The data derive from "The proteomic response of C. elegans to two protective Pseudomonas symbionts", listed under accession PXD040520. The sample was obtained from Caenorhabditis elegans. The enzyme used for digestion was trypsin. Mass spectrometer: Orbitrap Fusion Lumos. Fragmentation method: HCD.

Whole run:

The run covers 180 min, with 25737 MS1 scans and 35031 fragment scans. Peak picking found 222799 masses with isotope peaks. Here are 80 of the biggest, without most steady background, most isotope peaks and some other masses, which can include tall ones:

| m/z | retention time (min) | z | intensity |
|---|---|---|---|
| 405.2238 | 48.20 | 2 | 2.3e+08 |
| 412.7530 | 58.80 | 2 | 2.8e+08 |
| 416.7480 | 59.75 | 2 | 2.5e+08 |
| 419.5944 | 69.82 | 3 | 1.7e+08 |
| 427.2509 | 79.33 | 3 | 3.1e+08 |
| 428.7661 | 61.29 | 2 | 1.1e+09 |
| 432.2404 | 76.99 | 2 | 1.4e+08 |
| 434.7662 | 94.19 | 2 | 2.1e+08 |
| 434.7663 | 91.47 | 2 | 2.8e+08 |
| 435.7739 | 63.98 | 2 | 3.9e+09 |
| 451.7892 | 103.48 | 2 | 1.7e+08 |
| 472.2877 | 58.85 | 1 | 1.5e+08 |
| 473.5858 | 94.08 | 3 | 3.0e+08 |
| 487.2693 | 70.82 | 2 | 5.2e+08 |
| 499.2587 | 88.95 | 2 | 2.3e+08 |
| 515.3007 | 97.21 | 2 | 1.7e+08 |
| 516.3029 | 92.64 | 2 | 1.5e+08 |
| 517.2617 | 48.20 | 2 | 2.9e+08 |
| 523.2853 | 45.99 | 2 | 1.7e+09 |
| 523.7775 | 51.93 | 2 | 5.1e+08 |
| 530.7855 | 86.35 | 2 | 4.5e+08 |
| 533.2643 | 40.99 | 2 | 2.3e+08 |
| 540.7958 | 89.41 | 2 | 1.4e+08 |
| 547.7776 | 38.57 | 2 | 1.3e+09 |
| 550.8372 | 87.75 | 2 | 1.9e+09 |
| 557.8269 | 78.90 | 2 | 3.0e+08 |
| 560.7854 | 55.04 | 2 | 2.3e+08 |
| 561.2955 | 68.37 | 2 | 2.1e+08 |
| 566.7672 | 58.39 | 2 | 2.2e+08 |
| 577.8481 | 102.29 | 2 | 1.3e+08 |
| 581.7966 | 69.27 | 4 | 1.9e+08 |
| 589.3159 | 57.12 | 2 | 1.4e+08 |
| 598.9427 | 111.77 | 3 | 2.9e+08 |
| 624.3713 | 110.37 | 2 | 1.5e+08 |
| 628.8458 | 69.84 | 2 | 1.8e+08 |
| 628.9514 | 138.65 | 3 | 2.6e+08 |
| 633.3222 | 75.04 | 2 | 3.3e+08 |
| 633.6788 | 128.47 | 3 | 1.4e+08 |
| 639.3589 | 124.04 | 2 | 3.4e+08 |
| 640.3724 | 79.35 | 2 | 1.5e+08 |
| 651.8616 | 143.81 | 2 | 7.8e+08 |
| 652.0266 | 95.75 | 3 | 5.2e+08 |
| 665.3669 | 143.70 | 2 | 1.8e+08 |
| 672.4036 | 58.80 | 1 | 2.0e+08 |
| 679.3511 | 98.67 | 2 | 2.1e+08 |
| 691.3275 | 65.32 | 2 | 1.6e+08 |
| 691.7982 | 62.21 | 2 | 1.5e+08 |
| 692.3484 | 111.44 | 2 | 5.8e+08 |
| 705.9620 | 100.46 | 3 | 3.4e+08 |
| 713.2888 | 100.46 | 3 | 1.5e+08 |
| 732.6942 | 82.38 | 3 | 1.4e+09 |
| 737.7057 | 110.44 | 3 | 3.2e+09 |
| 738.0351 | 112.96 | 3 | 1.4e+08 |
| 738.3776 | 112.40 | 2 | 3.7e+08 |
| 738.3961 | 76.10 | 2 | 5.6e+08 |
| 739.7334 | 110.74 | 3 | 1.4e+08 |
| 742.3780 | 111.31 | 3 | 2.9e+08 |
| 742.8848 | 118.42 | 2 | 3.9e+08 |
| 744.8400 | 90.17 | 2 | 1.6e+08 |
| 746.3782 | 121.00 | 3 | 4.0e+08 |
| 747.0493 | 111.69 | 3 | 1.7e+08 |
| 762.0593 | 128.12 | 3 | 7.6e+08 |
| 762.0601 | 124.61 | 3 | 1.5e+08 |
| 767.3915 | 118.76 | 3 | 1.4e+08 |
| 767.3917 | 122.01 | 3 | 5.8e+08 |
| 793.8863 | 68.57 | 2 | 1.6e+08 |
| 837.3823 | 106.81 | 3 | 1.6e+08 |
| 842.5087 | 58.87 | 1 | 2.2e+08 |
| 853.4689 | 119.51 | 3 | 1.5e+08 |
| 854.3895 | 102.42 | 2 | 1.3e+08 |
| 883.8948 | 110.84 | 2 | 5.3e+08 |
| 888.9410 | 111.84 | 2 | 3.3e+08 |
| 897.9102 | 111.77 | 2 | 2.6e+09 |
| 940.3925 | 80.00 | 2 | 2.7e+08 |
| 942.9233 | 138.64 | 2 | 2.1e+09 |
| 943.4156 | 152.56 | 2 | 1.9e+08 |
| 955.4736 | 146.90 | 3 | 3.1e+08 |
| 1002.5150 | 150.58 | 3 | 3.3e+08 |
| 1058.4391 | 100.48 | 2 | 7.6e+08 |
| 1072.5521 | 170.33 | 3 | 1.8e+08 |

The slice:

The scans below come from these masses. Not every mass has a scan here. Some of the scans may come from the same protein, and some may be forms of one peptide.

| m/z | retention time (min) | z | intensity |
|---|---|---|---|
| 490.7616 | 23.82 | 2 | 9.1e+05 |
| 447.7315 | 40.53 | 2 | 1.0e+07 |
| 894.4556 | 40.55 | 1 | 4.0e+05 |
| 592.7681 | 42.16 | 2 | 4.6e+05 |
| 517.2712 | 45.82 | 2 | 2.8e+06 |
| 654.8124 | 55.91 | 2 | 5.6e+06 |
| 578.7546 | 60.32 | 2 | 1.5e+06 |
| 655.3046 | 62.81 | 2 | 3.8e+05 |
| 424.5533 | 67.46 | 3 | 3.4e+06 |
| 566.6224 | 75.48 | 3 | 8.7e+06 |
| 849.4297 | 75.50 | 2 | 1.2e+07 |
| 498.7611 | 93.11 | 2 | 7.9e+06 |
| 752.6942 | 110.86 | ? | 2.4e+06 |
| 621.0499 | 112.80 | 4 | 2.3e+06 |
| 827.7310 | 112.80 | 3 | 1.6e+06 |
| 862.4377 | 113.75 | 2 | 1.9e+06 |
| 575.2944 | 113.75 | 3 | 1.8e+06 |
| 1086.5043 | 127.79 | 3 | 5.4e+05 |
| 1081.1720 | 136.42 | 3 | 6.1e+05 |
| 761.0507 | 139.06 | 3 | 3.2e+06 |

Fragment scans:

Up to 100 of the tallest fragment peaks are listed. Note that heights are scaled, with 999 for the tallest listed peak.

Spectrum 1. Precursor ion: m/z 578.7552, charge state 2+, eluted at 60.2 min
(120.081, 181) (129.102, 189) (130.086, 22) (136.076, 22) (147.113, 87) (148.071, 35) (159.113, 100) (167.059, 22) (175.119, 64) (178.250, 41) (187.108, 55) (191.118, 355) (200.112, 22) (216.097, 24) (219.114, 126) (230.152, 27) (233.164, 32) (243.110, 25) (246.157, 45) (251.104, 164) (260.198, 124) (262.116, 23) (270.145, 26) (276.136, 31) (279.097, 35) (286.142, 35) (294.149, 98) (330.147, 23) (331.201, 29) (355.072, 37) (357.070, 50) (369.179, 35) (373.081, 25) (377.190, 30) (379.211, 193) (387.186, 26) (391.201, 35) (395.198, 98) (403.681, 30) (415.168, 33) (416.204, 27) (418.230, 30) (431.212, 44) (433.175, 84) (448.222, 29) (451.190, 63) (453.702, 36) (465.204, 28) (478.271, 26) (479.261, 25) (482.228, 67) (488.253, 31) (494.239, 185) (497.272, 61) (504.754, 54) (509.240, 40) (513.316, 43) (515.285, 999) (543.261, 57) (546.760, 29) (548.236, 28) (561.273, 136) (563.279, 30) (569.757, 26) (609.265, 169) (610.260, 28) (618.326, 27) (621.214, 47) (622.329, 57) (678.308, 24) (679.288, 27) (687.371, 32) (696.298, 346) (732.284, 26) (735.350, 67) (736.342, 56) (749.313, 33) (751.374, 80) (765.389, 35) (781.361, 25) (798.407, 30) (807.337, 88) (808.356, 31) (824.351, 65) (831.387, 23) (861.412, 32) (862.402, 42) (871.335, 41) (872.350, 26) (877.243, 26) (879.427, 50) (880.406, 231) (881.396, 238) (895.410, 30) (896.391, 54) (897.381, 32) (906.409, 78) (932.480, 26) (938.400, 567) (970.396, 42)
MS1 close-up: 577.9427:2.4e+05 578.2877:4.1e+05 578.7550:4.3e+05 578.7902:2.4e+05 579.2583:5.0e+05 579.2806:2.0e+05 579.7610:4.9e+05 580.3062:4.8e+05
Fragment annotation:
mz,ion
120.081,imm. F
175.119,y1
191.118,a2
219.114,b2
243.110,int GGQ
276.136,b3
379.211,y3
403.681,y7-H2O^2+
494.239,y4
569.757,p-H2O^2+
609.265,y5
696.298,y6
807.337,y7-NH3
824.351,y7
938.400,y9
Likeliest peptide: AFGGQSN[+0.9840]DFGR - 0.99
Source protein: Succinate dehydrogenase [ubiquinone] flavoprotein subunit, mitochondrial (sdha-1, Q09508)

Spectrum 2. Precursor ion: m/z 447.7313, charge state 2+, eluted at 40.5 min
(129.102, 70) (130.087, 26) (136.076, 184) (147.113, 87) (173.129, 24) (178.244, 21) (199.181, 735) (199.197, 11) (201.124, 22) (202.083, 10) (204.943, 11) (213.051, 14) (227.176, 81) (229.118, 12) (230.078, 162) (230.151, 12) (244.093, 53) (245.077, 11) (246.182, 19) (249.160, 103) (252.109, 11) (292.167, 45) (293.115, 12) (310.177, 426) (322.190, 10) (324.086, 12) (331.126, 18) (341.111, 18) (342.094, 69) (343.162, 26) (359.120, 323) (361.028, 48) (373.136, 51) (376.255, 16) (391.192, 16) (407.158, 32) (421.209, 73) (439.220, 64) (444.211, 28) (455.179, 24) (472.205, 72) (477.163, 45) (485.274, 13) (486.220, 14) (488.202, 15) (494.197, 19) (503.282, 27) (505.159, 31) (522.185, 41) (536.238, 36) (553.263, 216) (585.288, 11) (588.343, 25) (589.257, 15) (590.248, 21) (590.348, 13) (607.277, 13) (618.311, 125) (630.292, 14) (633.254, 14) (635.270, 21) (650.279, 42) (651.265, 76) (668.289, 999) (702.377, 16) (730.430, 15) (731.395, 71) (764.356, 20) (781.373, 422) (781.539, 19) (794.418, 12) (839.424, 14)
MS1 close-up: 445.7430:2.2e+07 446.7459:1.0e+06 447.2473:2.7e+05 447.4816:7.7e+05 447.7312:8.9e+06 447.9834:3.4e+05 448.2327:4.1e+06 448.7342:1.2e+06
Fragment annotation:
mz,ion
129.102,y1-H2O
130.087,y1-NH3
136.076,imm. Y
147.113,y1
199.181,a2
201.124,int ID-CO
202.083,int DN-CO
227.176,b2
229.118,int ID
230.078,int DN
244.093,int NE
292.167,y2-H2O
293.115,int EY
310.177,y2
341.111,int DNE-H2O
343.162,int IDN
359.120,int DNE
391.192,y6^2+
407.158,int NEY
421.209,y3-H2O
439.220,y3
472.205,int IDNE
522.185,int DNEY
536.238,y4-NH3
553.263,y4
585.288,b5
650.279,y5-H2O
651.265,y5-NH3
668.289,y5
781.373,y6
Likeliest peptide: LIDNEYK - 0.99
Source protein: Short/branched chain specific acyl-CoA dehydrogenase, mitochondrial (acdh-1, H2KZG6)

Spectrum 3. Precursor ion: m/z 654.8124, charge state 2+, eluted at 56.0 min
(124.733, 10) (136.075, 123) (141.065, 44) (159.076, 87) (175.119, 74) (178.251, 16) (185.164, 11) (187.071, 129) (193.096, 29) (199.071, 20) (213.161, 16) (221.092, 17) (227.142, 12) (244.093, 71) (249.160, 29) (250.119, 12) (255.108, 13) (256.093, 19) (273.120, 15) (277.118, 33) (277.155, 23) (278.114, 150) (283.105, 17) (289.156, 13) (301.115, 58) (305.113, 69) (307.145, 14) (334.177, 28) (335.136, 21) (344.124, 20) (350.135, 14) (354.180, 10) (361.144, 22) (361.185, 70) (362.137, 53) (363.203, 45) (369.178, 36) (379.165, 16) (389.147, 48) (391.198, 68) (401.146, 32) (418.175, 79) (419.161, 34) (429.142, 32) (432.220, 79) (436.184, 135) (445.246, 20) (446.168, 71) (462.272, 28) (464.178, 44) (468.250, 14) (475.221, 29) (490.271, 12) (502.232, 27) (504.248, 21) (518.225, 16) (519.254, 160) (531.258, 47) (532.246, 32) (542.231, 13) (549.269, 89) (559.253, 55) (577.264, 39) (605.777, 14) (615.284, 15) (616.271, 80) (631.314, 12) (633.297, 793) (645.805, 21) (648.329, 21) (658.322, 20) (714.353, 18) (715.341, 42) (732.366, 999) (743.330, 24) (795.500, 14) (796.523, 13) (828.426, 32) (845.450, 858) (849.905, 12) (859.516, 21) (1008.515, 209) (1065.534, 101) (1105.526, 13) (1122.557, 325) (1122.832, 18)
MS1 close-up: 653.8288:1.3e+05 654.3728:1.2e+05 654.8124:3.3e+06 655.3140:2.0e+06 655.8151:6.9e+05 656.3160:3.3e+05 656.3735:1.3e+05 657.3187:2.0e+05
Fragment annotation:
mz,ion
136.075,imm. Y
159.076,a2
175.119,y1
185.164,int LV-CO
187.071,b2
193.096,int GY-CO
213.161,int LV
221.092,int GY
244.093,b3
249.160,int YL-CO
273.120,a4
277.155,int YL
278.114,int GGY
283.105,b4-H2O
301.115,b4
334.177,int GYL
361.185,y3
391.198,int GGYL
432.220,y4
436.184,a5
446.168,b5-H2O
464.178,b5
502.232,y5-NH3
519.254,y5
549.269,a6
559.253,b6-H2O
577.264,b6
615.284,y6-H2O
616.271,y6-NH3
633.297,y6
645.805,p-H2O^2+
658.322,b7-H2O
714.353,y7-H2O
715.341,y7-NH3
732.366,y7
828.426,y8-NH3
845.450,y8
1008.515,y9
1065.534,y10
1105.526,y11-NH3
1122.557,y11
Likeliest peptide: GEGGYLVNSAGER - 0.99
Source protein: Succinate dehydrogenase [ubiquinone] flavoprotein subunit, mitochondrial (sdha-1, Q09508)

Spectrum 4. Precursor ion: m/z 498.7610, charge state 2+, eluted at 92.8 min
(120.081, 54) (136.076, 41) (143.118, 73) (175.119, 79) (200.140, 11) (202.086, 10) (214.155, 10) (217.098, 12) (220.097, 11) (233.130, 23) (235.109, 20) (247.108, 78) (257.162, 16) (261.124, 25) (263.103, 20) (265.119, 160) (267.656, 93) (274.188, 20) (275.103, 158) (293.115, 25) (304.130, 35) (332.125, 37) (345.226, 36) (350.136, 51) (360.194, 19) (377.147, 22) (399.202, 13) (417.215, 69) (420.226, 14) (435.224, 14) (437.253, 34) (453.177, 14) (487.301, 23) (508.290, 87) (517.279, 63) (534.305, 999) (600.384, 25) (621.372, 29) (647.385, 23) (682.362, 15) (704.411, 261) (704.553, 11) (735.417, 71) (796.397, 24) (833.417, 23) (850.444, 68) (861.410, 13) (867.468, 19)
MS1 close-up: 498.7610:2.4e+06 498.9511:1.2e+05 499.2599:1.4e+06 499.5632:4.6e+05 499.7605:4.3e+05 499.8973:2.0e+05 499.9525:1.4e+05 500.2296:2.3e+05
Fragment annotation:
mz,ion
136.076,imm. Y
175.119,y1
233.130,int PY-CO
257.162,y2-NH3
261.124,int PY
265.119,a2
267.656,y4^2+
274.188,y2
275.103,b2-H2O
293.115,b2
332.125,b3-H2O
350.136,b3
360.194,int PYV
420.226,y3-NH3
437.253,y3
517.279,y4-NH3
534.305,y4
647.385,y5
704.411,y6
850.444,y7-NH3
867.468,y7
Likeliest peptide: EYGIPYVR - 0.99
Source protein: Short/branched chain specific acyl-CoA dehydrogenase, mitochondrial (acdh-1, H2KZG6)
Probably mixed in: FDNLYGIR [z=2] - b2 263.103, y3 345.226, b3 377.147, y4 508.290, y5 621.372, y6 735.417

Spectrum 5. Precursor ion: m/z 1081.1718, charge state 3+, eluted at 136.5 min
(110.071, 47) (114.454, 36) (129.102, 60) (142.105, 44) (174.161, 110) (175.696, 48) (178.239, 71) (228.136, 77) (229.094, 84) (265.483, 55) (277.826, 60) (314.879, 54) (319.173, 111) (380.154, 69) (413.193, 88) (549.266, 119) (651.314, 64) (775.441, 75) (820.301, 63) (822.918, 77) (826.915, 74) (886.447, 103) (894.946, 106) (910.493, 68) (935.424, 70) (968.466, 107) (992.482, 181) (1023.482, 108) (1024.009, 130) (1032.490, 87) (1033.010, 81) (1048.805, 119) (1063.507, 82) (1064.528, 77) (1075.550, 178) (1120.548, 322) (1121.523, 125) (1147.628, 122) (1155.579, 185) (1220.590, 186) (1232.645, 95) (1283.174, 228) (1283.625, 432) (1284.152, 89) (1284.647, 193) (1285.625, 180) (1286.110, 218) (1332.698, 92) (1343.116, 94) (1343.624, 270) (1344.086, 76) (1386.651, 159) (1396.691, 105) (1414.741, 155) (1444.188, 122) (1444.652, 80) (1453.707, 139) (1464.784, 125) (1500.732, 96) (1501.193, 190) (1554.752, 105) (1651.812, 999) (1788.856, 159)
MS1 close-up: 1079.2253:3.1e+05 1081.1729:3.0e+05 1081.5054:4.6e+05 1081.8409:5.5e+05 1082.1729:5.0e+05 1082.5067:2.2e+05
Fragment annotation:
mz,ion
110.071,imm. H
228.136,int IN
229.094,int NN
319.173,y3
413.193,int QFH
549.266,y5
775.441,y7
894.946,y17^2+
968.466,y18^2+
992.482,y9
1023.482,y19-H2O^2+
1024.009,y19-NH3^2+
1032.490,y19^2+
1063.507,y10
1120.548,y11
1155.579,y21^2+
1283.625,y12
1285.625,y23^2+
1343.116,y24^2+
1343.624,y24^2+ isotope
1386.651,y25^2+
1396.691,y13
1453.707,y14
1554.752,y15
1651.812,y16
1788.856,y17
Likeliest peptide: AGINNSDMEFVQFHPTGIYGAGC[+57.0215]LITEGSR - 0.99
Source protein: Succinate dehydrogenase [ubiquinone] flavoprotein subunit, mitochondrial (sdha-1, Q09508)

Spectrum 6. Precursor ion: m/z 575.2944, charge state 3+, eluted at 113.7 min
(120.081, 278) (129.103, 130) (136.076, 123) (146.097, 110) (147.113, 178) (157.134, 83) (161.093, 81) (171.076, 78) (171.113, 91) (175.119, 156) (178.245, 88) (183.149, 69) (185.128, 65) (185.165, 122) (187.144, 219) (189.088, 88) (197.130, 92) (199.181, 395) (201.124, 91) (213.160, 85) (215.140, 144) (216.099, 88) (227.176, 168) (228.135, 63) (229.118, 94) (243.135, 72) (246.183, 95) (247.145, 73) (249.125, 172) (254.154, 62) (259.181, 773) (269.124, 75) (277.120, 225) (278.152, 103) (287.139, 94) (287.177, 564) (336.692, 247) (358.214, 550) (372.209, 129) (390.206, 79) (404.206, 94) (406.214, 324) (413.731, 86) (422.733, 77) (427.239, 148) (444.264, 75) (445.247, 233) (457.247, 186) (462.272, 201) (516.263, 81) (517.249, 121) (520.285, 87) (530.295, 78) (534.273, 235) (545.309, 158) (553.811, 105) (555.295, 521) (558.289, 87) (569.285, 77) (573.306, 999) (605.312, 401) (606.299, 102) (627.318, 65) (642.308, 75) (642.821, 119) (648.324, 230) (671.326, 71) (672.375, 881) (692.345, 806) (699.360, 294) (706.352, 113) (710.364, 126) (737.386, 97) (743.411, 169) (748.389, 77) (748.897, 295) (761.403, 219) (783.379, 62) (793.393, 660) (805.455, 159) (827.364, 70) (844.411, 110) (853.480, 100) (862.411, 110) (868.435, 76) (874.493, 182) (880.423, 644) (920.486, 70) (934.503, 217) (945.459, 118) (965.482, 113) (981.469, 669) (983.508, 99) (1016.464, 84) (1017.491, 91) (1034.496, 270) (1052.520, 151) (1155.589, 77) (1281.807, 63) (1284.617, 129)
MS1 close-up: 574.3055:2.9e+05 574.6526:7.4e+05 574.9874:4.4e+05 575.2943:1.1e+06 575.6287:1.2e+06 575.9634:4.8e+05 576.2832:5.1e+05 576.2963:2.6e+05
Fragment annotation:
mz,ion
120.081,imm. F
129.103,y1-H2O
147.113,y1
161.093,int TS-CO
171.076,int TS-H2O
171.113,int VA
189.088,int TS
216.099,int SQ
228.135,int QV
246.183,y2
259.181,a2
287.177,b2
358.214,b3
406.214,y3
427.239,b4-H2O
445.247,b4
516.263,y4-H2O
517.249,y4-NH3
534.273,y4
545.309,a5
555.295,b5-H2O
573.306,b5
605.312,y5
672.375,b6
692.345,y6
743.411,b7
793.393,y7
862.411,y8-H2O
880.423,y8
981.469,y9
1034.496,y10-H2O
1052.520,y10
Likeliest peptide: [+26.0157]-LFASQVATSTSAQC[+57.0215]VK - 0.85
Source protein: Short/branched chain specific acyl-CoA dehydrogenase, mitochondrial (acdh-1, H2KZG6)

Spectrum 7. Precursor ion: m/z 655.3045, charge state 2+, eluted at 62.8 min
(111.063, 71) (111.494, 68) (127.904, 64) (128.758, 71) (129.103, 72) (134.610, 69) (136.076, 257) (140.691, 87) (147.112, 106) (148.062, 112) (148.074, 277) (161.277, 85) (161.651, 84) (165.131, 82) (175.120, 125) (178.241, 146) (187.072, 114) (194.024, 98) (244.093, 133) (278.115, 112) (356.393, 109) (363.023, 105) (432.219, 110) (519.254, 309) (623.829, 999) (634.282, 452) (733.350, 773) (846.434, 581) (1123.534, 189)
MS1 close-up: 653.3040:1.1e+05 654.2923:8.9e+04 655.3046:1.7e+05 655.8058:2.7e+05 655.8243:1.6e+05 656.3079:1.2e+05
Relative to scan 3, the neutral mass is about 0.98 Da heavier. The peaks in common include scan 3's b2, b3, y1, y4 and y5. Shifted by that mass: that scan's y6 to 634.282, y7 to 733.350, y8 to 846.434, y11 to 1123.534.
Fragment annotation:
mz,ion
136.076,imm. Y
175.120,y1
187.072,b2
244.093,b3
278.115,int GGY
432.219,y4
519.254,y5
634.282,y6
733.350,y7
846.434,y8
1123.534,y11
Likeliest peptide: GEGGYLVN[+0.9840]SAGER - 0.99
Source protein: Succinate dehydrogenase [ubiquinone] flavoprotein subunit, mitochondrial (sdha-1, Q09508)

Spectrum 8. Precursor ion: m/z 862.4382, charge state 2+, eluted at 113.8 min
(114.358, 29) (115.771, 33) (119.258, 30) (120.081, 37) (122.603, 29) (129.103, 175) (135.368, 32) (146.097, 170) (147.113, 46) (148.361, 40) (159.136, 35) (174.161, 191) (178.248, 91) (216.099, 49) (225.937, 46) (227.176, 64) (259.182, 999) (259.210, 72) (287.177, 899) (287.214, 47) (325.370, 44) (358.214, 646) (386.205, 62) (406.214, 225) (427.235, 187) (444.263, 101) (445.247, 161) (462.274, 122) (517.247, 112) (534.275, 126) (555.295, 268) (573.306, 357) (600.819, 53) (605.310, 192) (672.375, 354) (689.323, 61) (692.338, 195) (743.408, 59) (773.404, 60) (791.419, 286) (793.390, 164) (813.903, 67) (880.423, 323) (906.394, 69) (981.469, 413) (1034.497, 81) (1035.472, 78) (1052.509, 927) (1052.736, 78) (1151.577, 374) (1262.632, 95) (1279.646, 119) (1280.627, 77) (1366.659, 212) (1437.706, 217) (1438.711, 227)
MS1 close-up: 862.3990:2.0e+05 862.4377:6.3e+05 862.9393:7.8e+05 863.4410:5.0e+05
The same neutral mass as scan 6, in a different charge state and at about the same time. Recurring here: that scan's y3, y4, y5, y6, y7, y8, y9 and y10.
Fragment annotation:
mz,ion
120.081,imm. F
129.103,y1-H2O
147.113,y1
216.099,int SQ
259.182,a2
287.177,b2
358.214,b3
386.205,int ASQV
406.214,y3
427.235,b4-H2O
445.247,b4
517.247,y4-NH3
534.275,y4
555.295,b5-H2O
573.306,b5
605.310,y5
672.375,b6
692.338,y6
743.408,b7
793.390,y7
880.423,y8
981.469,y9
1034.497,y10-H2O
1035.472,y10-NH3
1052.509,y10
1151.577,y11
1279.646,y12
1366.659,y13
1437.706,y14
1438.711,y14 isotope
Likeliest peptide: [+26.0157]-LFASQVATSTSAQC[+57.0215]VK - 0.90
Source protein: Short/branched chain specific acyl-CoA dehydrogenase, mitochondrial (acdh-1, H2KZG6)

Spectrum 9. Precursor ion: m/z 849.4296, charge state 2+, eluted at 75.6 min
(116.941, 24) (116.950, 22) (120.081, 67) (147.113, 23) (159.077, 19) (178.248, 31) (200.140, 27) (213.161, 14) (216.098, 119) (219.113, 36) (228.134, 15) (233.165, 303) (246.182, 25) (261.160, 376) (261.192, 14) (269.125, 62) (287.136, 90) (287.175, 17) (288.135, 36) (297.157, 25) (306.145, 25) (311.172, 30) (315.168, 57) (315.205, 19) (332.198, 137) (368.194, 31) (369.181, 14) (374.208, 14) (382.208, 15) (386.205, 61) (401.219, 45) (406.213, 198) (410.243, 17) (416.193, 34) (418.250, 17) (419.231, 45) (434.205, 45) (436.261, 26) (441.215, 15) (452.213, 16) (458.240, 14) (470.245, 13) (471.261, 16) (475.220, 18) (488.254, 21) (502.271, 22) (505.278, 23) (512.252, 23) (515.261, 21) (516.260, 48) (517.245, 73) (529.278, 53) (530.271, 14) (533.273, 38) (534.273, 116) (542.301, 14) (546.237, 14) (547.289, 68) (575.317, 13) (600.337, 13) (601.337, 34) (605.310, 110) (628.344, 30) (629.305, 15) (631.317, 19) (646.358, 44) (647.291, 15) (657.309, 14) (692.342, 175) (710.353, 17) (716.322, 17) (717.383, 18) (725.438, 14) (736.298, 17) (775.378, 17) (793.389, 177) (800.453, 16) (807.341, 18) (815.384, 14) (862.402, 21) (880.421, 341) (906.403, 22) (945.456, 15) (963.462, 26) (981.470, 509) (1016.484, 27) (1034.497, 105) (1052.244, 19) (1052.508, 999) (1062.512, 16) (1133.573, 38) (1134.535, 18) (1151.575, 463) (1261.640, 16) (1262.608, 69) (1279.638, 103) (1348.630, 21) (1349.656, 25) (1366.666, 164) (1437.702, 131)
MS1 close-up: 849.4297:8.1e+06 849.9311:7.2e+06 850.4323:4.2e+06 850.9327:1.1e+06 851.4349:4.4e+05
Compared with scan 6, this peptide measures about 26.02 Da lighter. Shared peaks include scan 6's y3, y4, y5, y6, y7, y8, y9 and y10. Shifted by that mass: scan 6's b2 to 261.160, b3 to 332.198, b4 to 419.231, b5 to 547.289, b6 to 646.358.
Fragment annotation:
mz,ion
120.081,imm. F
147.113,y1
159.077,int AS
200.140,int QV-CO
216.098,int SQ
219.113,int FA
228.134,int QV
233.165,a2
246.182,y2
261.160,b2
269.125,int ASQ-H2O
287.136,int ASQ
288.135,int FAS-H2O
297.157,int SQV-H2O
306.145,int FAS
315.168,int SQV
332.198,b3
386.205,int ASQV
401.219,b4-H2O
406.213,y3
419.231,b4
434.205,int FASQ
516.260,y4-H2O
517.245,y4-NH3
529.278,b5-H2O
534.273,y4
547.289,b5
605.310,y5
628.344,b6-H2O
631.317,y12-H2O^2+
646.358,b6
692.342,y6
710.353,y14-H2O^2+
775.378,y7-H2O
793.389,y7
880.421,y8
963.462,y9-H2O
981.470,y9
1034.497,y10-H2O
1052.508,y10
1133.573,y11-H2O
1151.575,y11
1262.608,y12-NH3
1279.638,y12
1366.666,y13
1437.702,y14
Likeliest peptide: LFASQVATSTSAQC[+57.0215]VK - 0.99
Source protein: Short/branched chain specific acyl-CoA dehydrogenase, mitochondrial (acdh-1, H2KZG6)

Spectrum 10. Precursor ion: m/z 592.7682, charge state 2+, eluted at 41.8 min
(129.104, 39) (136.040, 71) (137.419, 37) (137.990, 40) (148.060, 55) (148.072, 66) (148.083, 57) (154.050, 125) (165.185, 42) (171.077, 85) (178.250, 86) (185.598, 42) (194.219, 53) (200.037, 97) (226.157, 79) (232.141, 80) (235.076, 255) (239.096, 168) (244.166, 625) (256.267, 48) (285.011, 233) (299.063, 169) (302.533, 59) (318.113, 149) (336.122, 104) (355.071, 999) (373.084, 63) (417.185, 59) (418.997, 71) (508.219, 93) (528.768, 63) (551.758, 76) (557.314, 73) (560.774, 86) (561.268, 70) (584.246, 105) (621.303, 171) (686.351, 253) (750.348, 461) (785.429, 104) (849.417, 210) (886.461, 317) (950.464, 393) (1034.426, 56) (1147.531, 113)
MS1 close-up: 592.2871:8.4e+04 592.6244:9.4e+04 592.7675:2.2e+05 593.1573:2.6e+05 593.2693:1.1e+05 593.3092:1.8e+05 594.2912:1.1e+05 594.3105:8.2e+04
Fragment annotation:
mz,ion
171.077,b2-CH4SO
232.141,y2
235.076,b2
318.113,b3-H2O
336.122,b3
417.185,b4-H2O
508.219,y4
560.774,p-CH4SO^2+
621.303,y5
686.351,y6-CH4SO
750.348,y6
849.417,y7
886.461,y8-CH4SO
950.464,y8
Likeliest peptide: SM[+15.9949]TVEIM[+15.9949]EGR - 0.99
Source protein: Succinate dehydrogenase [ubiquinone] flavoprotein subunit, mitochondrial (sdha-1, Q09508)

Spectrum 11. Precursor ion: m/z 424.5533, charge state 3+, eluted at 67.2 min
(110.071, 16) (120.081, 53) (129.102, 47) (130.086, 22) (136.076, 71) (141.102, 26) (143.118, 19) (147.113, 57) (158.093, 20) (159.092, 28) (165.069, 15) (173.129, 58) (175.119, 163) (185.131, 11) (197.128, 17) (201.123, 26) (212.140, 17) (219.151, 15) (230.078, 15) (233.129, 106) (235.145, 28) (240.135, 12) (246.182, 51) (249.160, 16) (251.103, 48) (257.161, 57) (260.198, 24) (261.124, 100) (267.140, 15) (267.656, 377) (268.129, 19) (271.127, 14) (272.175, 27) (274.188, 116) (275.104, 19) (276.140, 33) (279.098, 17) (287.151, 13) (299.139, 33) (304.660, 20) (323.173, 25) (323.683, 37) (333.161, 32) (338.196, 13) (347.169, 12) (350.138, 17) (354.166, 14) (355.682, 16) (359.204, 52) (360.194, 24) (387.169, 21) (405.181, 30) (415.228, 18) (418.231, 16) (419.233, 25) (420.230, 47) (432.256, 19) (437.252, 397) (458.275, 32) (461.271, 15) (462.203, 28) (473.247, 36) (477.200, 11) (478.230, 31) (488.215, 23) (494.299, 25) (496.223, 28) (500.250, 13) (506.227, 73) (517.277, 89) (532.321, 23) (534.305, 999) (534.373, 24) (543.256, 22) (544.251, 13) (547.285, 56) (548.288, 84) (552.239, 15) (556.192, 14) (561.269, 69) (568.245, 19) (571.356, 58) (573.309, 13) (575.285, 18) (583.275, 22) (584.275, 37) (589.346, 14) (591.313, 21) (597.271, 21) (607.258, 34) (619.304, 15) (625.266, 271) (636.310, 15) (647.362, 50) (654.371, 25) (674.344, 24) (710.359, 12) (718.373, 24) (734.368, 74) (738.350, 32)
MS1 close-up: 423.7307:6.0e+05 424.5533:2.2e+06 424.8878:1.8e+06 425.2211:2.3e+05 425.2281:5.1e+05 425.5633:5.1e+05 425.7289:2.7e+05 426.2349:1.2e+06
Compared with scan 4, this peptide measures about 275.13 Da heavier. The peaks in common include that scan's y1, y2, y3, y4 and y4^2+. Shifted by that mass: scan 4's b2 to 568.245 (b4 here), b3 to 625.266 (b5 here).
Fragment annotation:
mz,ion
136.076,imm. Y
158.093,y1-NH3
175.119,y1
212.140,b2-CH4SO
233.129,int PY-CO
257.161,y2-NH3
261.124,int PY
267.656,y4^2+
274.188,y2
276.140,b2
350.138,int EYG
360.194,int PYV
387.169,b3-H2O
405.181,b3
420.230,y3-NH3
437.252,y3
478.230,int KEYG
517.277,y4-NH3
534.305,y4
561.269,b5-CH4SO
568.245,b4
597.271,a5
607.258,b5-H2O
625.266,b5
710.359,a6
738.350,b6
Likeliest peptide: M[+15.9949]KEYGIPYVR - 0.99
Source protein: Short/branched chain specific acyl-CoA dehydrogenase, mitochondrial (acdh-1, H2KZG6)

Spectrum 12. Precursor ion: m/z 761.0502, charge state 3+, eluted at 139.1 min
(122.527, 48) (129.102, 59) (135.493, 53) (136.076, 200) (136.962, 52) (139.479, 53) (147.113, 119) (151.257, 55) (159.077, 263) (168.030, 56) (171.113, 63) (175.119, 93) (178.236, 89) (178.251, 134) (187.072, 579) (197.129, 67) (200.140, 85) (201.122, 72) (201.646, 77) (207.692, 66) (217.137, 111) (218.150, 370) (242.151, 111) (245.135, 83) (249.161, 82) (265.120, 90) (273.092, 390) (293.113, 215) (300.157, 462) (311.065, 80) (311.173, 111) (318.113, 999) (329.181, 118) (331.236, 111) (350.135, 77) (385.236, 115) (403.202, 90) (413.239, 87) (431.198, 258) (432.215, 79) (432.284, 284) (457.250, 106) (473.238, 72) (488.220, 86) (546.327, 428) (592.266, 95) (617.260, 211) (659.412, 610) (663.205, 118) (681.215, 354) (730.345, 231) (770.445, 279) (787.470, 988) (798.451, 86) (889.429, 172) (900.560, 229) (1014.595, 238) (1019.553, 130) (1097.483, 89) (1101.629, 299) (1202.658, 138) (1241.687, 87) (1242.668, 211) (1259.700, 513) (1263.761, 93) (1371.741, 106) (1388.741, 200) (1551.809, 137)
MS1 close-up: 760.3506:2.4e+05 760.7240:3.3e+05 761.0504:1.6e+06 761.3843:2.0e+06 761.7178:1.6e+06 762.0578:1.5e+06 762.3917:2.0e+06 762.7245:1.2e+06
Fragment annotation:
mz,ion
129.102,y1-H2O
136.076,imm. Y
147.113,y1
159.077,a2
171.113,int IG
187.072,b2
200.140,y2-H2O
201.122,y2-NH3
217.137,int MI-CO
218.150,y2
242.151,int IQ
245.135,int MI
265.120,int YE-CO
293.113,int YE
300.157,int IGE
311.173,int LNT-H2O
318.113,b3
329.181,int LNT
331.236,y3
350.135,int YEG
385.236,y7-H2O^2+
403.202,a4
413.239,int IGEI
431.198,b4
432.284,y4
488.220,b5
546.327,y5
617.260,b6
659.412,y6
730.345,b7
770.445,y7-NH3
787.470,y7
900.560,y8
1014.595,y9
1101.629,y10
1241.687,y12-H2O
1242.668,y12-NH3
1259.700,y12
1388.741,y13
1551.809,y14
Likeliest peptide: DAMIGEIYEGTSNIQLNTIAK - 0.99
Source protein: Short/branched chain specific acyl-CoA dehydrogenase, mitochondrial (acdh-1, H2KZG6)

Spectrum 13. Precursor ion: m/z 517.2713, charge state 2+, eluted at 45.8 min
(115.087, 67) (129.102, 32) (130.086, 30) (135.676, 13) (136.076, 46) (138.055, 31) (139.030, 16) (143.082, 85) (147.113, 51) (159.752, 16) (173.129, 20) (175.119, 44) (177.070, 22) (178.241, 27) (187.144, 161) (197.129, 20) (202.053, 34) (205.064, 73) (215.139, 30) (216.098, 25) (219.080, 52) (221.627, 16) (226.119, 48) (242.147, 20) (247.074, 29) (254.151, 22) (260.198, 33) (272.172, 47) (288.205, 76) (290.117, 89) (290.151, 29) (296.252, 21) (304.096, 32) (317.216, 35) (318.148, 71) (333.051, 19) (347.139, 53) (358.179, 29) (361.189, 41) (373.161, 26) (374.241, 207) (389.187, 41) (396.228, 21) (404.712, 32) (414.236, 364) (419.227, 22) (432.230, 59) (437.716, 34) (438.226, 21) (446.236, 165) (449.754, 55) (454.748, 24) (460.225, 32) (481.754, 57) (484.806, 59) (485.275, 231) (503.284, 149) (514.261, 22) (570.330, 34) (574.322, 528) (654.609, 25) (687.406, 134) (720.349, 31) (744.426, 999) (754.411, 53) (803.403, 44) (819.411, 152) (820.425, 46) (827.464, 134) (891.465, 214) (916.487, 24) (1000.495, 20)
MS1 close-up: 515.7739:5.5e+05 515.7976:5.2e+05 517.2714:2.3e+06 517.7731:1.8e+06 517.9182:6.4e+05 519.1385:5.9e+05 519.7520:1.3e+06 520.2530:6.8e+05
Fragment annotation:
mz,ion
115.087,a2
129.102,y1-H2O
130.086,y1-NH3
143.082,b2
147.113,y1
177.070,int M[+15.9949]G-CO
205.064,int M[+15.9949]G
219.080,int AM[+15.9949]
226.119,b3-CH4SO
260.198,y2
290.117,b3
317.216,y3
318.148,int M[+15.9949]GL
347.139,b4
374.241,y4
389.187,int AM[+15.9949]GL
396.228,b5-CH4SO
414.236,y9-CH4SO^2+
432.230,a5
446.236,y9^2+
449.754,y10-CH4SO^2+
460.225,b5
481.754,y10^2+
485.275,y5-H2O
503.284,y5
574.322,y6
687.406,y7
744.426,y8
827.464,y9-CH4SO
891.465,y9
Likeliest peptide: AAM[+15.9949]GLAEGGLK - 0.99
Source protein: Succinate dehydrogenase [ubiquinone] flavoprotein subunit, mitochondrial (sdha-1, Q09508)

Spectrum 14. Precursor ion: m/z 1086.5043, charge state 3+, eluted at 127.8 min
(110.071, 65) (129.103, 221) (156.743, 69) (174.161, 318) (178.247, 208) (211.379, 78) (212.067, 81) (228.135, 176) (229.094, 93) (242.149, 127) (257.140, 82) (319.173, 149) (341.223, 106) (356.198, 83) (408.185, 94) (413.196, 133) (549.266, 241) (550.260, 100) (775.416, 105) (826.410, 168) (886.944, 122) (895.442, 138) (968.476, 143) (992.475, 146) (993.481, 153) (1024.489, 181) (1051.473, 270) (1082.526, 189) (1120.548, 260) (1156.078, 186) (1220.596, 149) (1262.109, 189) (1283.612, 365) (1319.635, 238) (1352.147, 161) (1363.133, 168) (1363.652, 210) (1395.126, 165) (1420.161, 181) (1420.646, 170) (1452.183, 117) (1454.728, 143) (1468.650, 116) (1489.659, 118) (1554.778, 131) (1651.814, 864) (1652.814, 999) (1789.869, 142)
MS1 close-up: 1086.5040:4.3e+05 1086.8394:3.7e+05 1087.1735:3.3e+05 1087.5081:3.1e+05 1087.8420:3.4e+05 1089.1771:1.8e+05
Against scan 5, this peptide measures about 16.00 Da heavier. The peaks in common include that scan's y3, y5, y9, y11, y12, y15, y16 and y18^2+.
Fragment annotation:
mz,ion
110.071,imm. H
242.149,b3
319.173,y3
356.198,b4
413.196,int QFH
549.266,y5
826.410,y16^2+
968.476,y18^2+
992.475,y9
993.481,y9 isotope
1120.548,y11
1283.612,y12
1489.659,b28-H2O^2+
1554.778,y15
1651.814,y16
1652.814,y16 isotope
Likeliest peptide: AGINNSDM[+15.9949]EFVQFHPTGIYGAGC[+57.0215]LITEGSR - 0.90
Source protein: Succinate dehydrogenase [ubiquinone] flavoprotein subunit, mitochondrial (sdha-1, Q09508)

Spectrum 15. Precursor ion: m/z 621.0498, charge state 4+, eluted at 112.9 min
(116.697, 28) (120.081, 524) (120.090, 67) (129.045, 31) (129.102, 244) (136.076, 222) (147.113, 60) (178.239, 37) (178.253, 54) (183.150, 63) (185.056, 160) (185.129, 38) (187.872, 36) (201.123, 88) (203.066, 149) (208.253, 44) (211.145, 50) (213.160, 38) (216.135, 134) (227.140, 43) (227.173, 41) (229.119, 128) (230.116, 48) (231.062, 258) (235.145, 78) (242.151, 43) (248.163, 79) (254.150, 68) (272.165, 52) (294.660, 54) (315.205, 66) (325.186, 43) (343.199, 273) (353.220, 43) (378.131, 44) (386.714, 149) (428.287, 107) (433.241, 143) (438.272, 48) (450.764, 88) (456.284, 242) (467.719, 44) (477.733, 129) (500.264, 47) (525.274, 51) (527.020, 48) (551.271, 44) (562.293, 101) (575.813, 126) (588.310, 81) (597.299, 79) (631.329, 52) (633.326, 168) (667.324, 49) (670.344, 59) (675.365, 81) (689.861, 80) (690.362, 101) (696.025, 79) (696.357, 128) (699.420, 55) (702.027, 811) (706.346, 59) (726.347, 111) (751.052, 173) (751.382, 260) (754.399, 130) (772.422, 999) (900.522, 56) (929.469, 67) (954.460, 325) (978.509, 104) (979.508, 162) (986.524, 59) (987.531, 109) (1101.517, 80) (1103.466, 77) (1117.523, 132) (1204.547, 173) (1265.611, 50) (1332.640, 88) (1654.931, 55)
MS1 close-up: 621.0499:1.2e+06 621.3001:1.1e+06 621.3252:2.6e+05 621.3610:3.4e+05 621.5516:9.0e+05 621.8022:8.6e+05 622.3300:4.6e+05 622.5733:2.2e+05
Fragment annotation:
mz,ion
120.081,imm. F
129.102,y1-H2O
136.076,imm. Y
147.113,y1
183.150,int PL-CO
201.123,int LD-CO
203.066,a2
211.145,int PL
216.135,int SK
229.119,int LD
230.116,int QT
231.062,b2
248.163,y2
378.131,b3
386.714,y7^2+
433.241,y4
450.764,y8^2+
562.293,y5
575.813,y10^2+
597.299,int PDRLD
631.329,y16^3+
633.326,y11^2+
675.365,y6
689.861,y12^2+
690.362,y12^2+ isotope
702.027,y18^3+
726.347,int PDRLDE
751.052,y19^3+
751.382,y19^3+ isotope
754.399,y13^2+
772.422,y7
900.522,y8
1103.466,b9
1117.523,b19^2+
Likeliest peptide: DDFPDRLDELDYSKPLEGQTK - 0.99
Source protein: Succinate dehydrogenase [ubiquinone] flavoprotein subunit, mitochondrial (sdha-1, Q09508)

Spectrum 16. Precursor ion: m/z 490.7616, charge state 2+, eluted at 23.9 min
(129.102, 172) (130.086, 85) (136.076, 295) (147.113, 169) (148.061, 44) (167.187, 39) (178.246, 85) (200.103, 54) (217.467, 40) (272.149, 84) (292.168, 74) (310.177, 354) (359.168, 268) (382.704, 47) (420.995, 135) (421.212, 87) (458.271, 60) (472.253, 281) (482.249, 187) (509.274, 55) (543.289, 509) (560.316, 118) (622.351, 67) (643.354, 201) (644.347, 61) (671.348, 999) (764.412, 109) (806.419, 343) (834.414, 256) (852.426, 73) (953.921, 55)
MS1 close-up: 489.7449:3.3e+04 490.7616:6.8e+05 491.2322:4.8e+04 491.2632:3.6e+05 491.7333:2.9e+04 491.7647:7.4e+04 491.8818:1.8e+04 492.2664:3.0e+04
Fragment annotation:
mz,ion
129.102,y1-H2O
130.086,y1-NH3
136.076,imm. Y
147.113,y1
200.103,int AQ
272.149,b5^2+
292.168,y2-H2O
310.177,y2
359.168,b3
421.212,y3-NH3
472.253,b4
482.249,p-NH3^2+
509.274,y4
543.289,b5
622.351,y5
643.354,a6
671.348,b6
806.419,a7
834.414,b7
Likeliest peptide: RSDIAQYK - 0.99
Source protein: Succinate dehydrogenase [ubiquinone] flavoprotein subunit, mitochondrial (sdha-1, Q09508)

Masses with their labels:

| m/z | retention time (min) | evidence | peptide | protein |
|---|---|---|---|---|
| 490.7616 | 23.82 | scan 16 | RSDIAQYK | sdha-1 |
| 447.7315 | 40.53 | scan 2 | LIDNEYK | acdh-1 |
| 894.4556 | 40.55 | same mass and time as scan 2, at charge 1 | LIDNEYK | acdh-1 |
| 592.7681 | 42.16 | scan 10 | SM[+15.9949]TVEIM[+15.9949]EGR | sdha-1 |
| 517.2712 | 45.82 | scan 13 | AAM[+15.9949]GLAEGGLK | sdha-1 |
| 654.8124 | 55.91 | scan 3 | GEGGYLVNSAGER | sdha-1 |
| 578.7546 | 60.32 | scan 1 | AFGGQSN[+0.9840]DFGR | sdha-1 |
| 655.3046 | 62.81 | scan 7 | GEGGYLVN[+0.9840]SAGER | sdha-1 |
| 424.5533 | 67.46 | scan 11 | M[+15.9949]KEYGIPYVR | acdh-1 |
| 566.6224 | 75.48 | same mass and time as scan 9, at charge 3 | LFASQVATSTSAQC[+57.0215]VK | acdh-1 |
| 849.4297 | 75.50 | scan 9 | LFASQVATSTSAQC[+57.0215]VK | acdh-1 |
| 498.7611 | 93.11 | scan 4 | EYGIPYVR | acdh-1 |
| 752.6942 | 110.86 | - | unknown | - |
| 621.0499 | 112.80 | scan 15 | DDFPDRLDELDYSKPLEGQTK | sdha-1 |
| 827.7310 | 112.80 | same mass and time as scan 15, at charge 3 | DDFPDRLDELDYSKPLEGQTK | sdha-1 |
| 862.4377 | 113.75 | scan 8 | [+26.0157]-LFASQVATSTSAQC[+57.0215]VK | acdh-1 |
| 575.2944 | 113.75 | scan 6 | [+26.0157]-LFASQVATSTSAQC[+57.0215]VK | acdh-1 |
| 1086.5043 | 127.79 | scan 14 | AGINNSDM[+15.9949]EFVQFHPTGIYGAGC[+57.0215]LITEGSR | sdha-1 |
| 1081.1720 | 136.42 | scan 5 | AGINNSDMEFVQFHPTGIYGAGC[+57.0215]LITEGSR | sdha-1 |
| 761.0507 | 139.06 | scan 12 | DAMIGEIYEGTSNIQLNTIAK | acdh-1 |

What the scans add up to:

- Scans 1, 3, 5, 7, 10, 13, 14, 15 and 16: 7 peptides of Succinate dehydrogenase [ubiquinone] flavoprotein subunit, mitochondrial (sdha-1, Q09508). These scans cover residues 30-37, 57-67, 153-163, 264-306, 327-336 and 577-597 of its 646 residues.
- Scans 2, 4, 6, 8, 9, 11 and 12: 5 peptides of Short/branched chain specific acyl-CoA dehydrogenase, mitochondrial (acdh-1, H2KZG6). These scans cover residues 347-356, 363-378 and 397-424 of its 427 residues.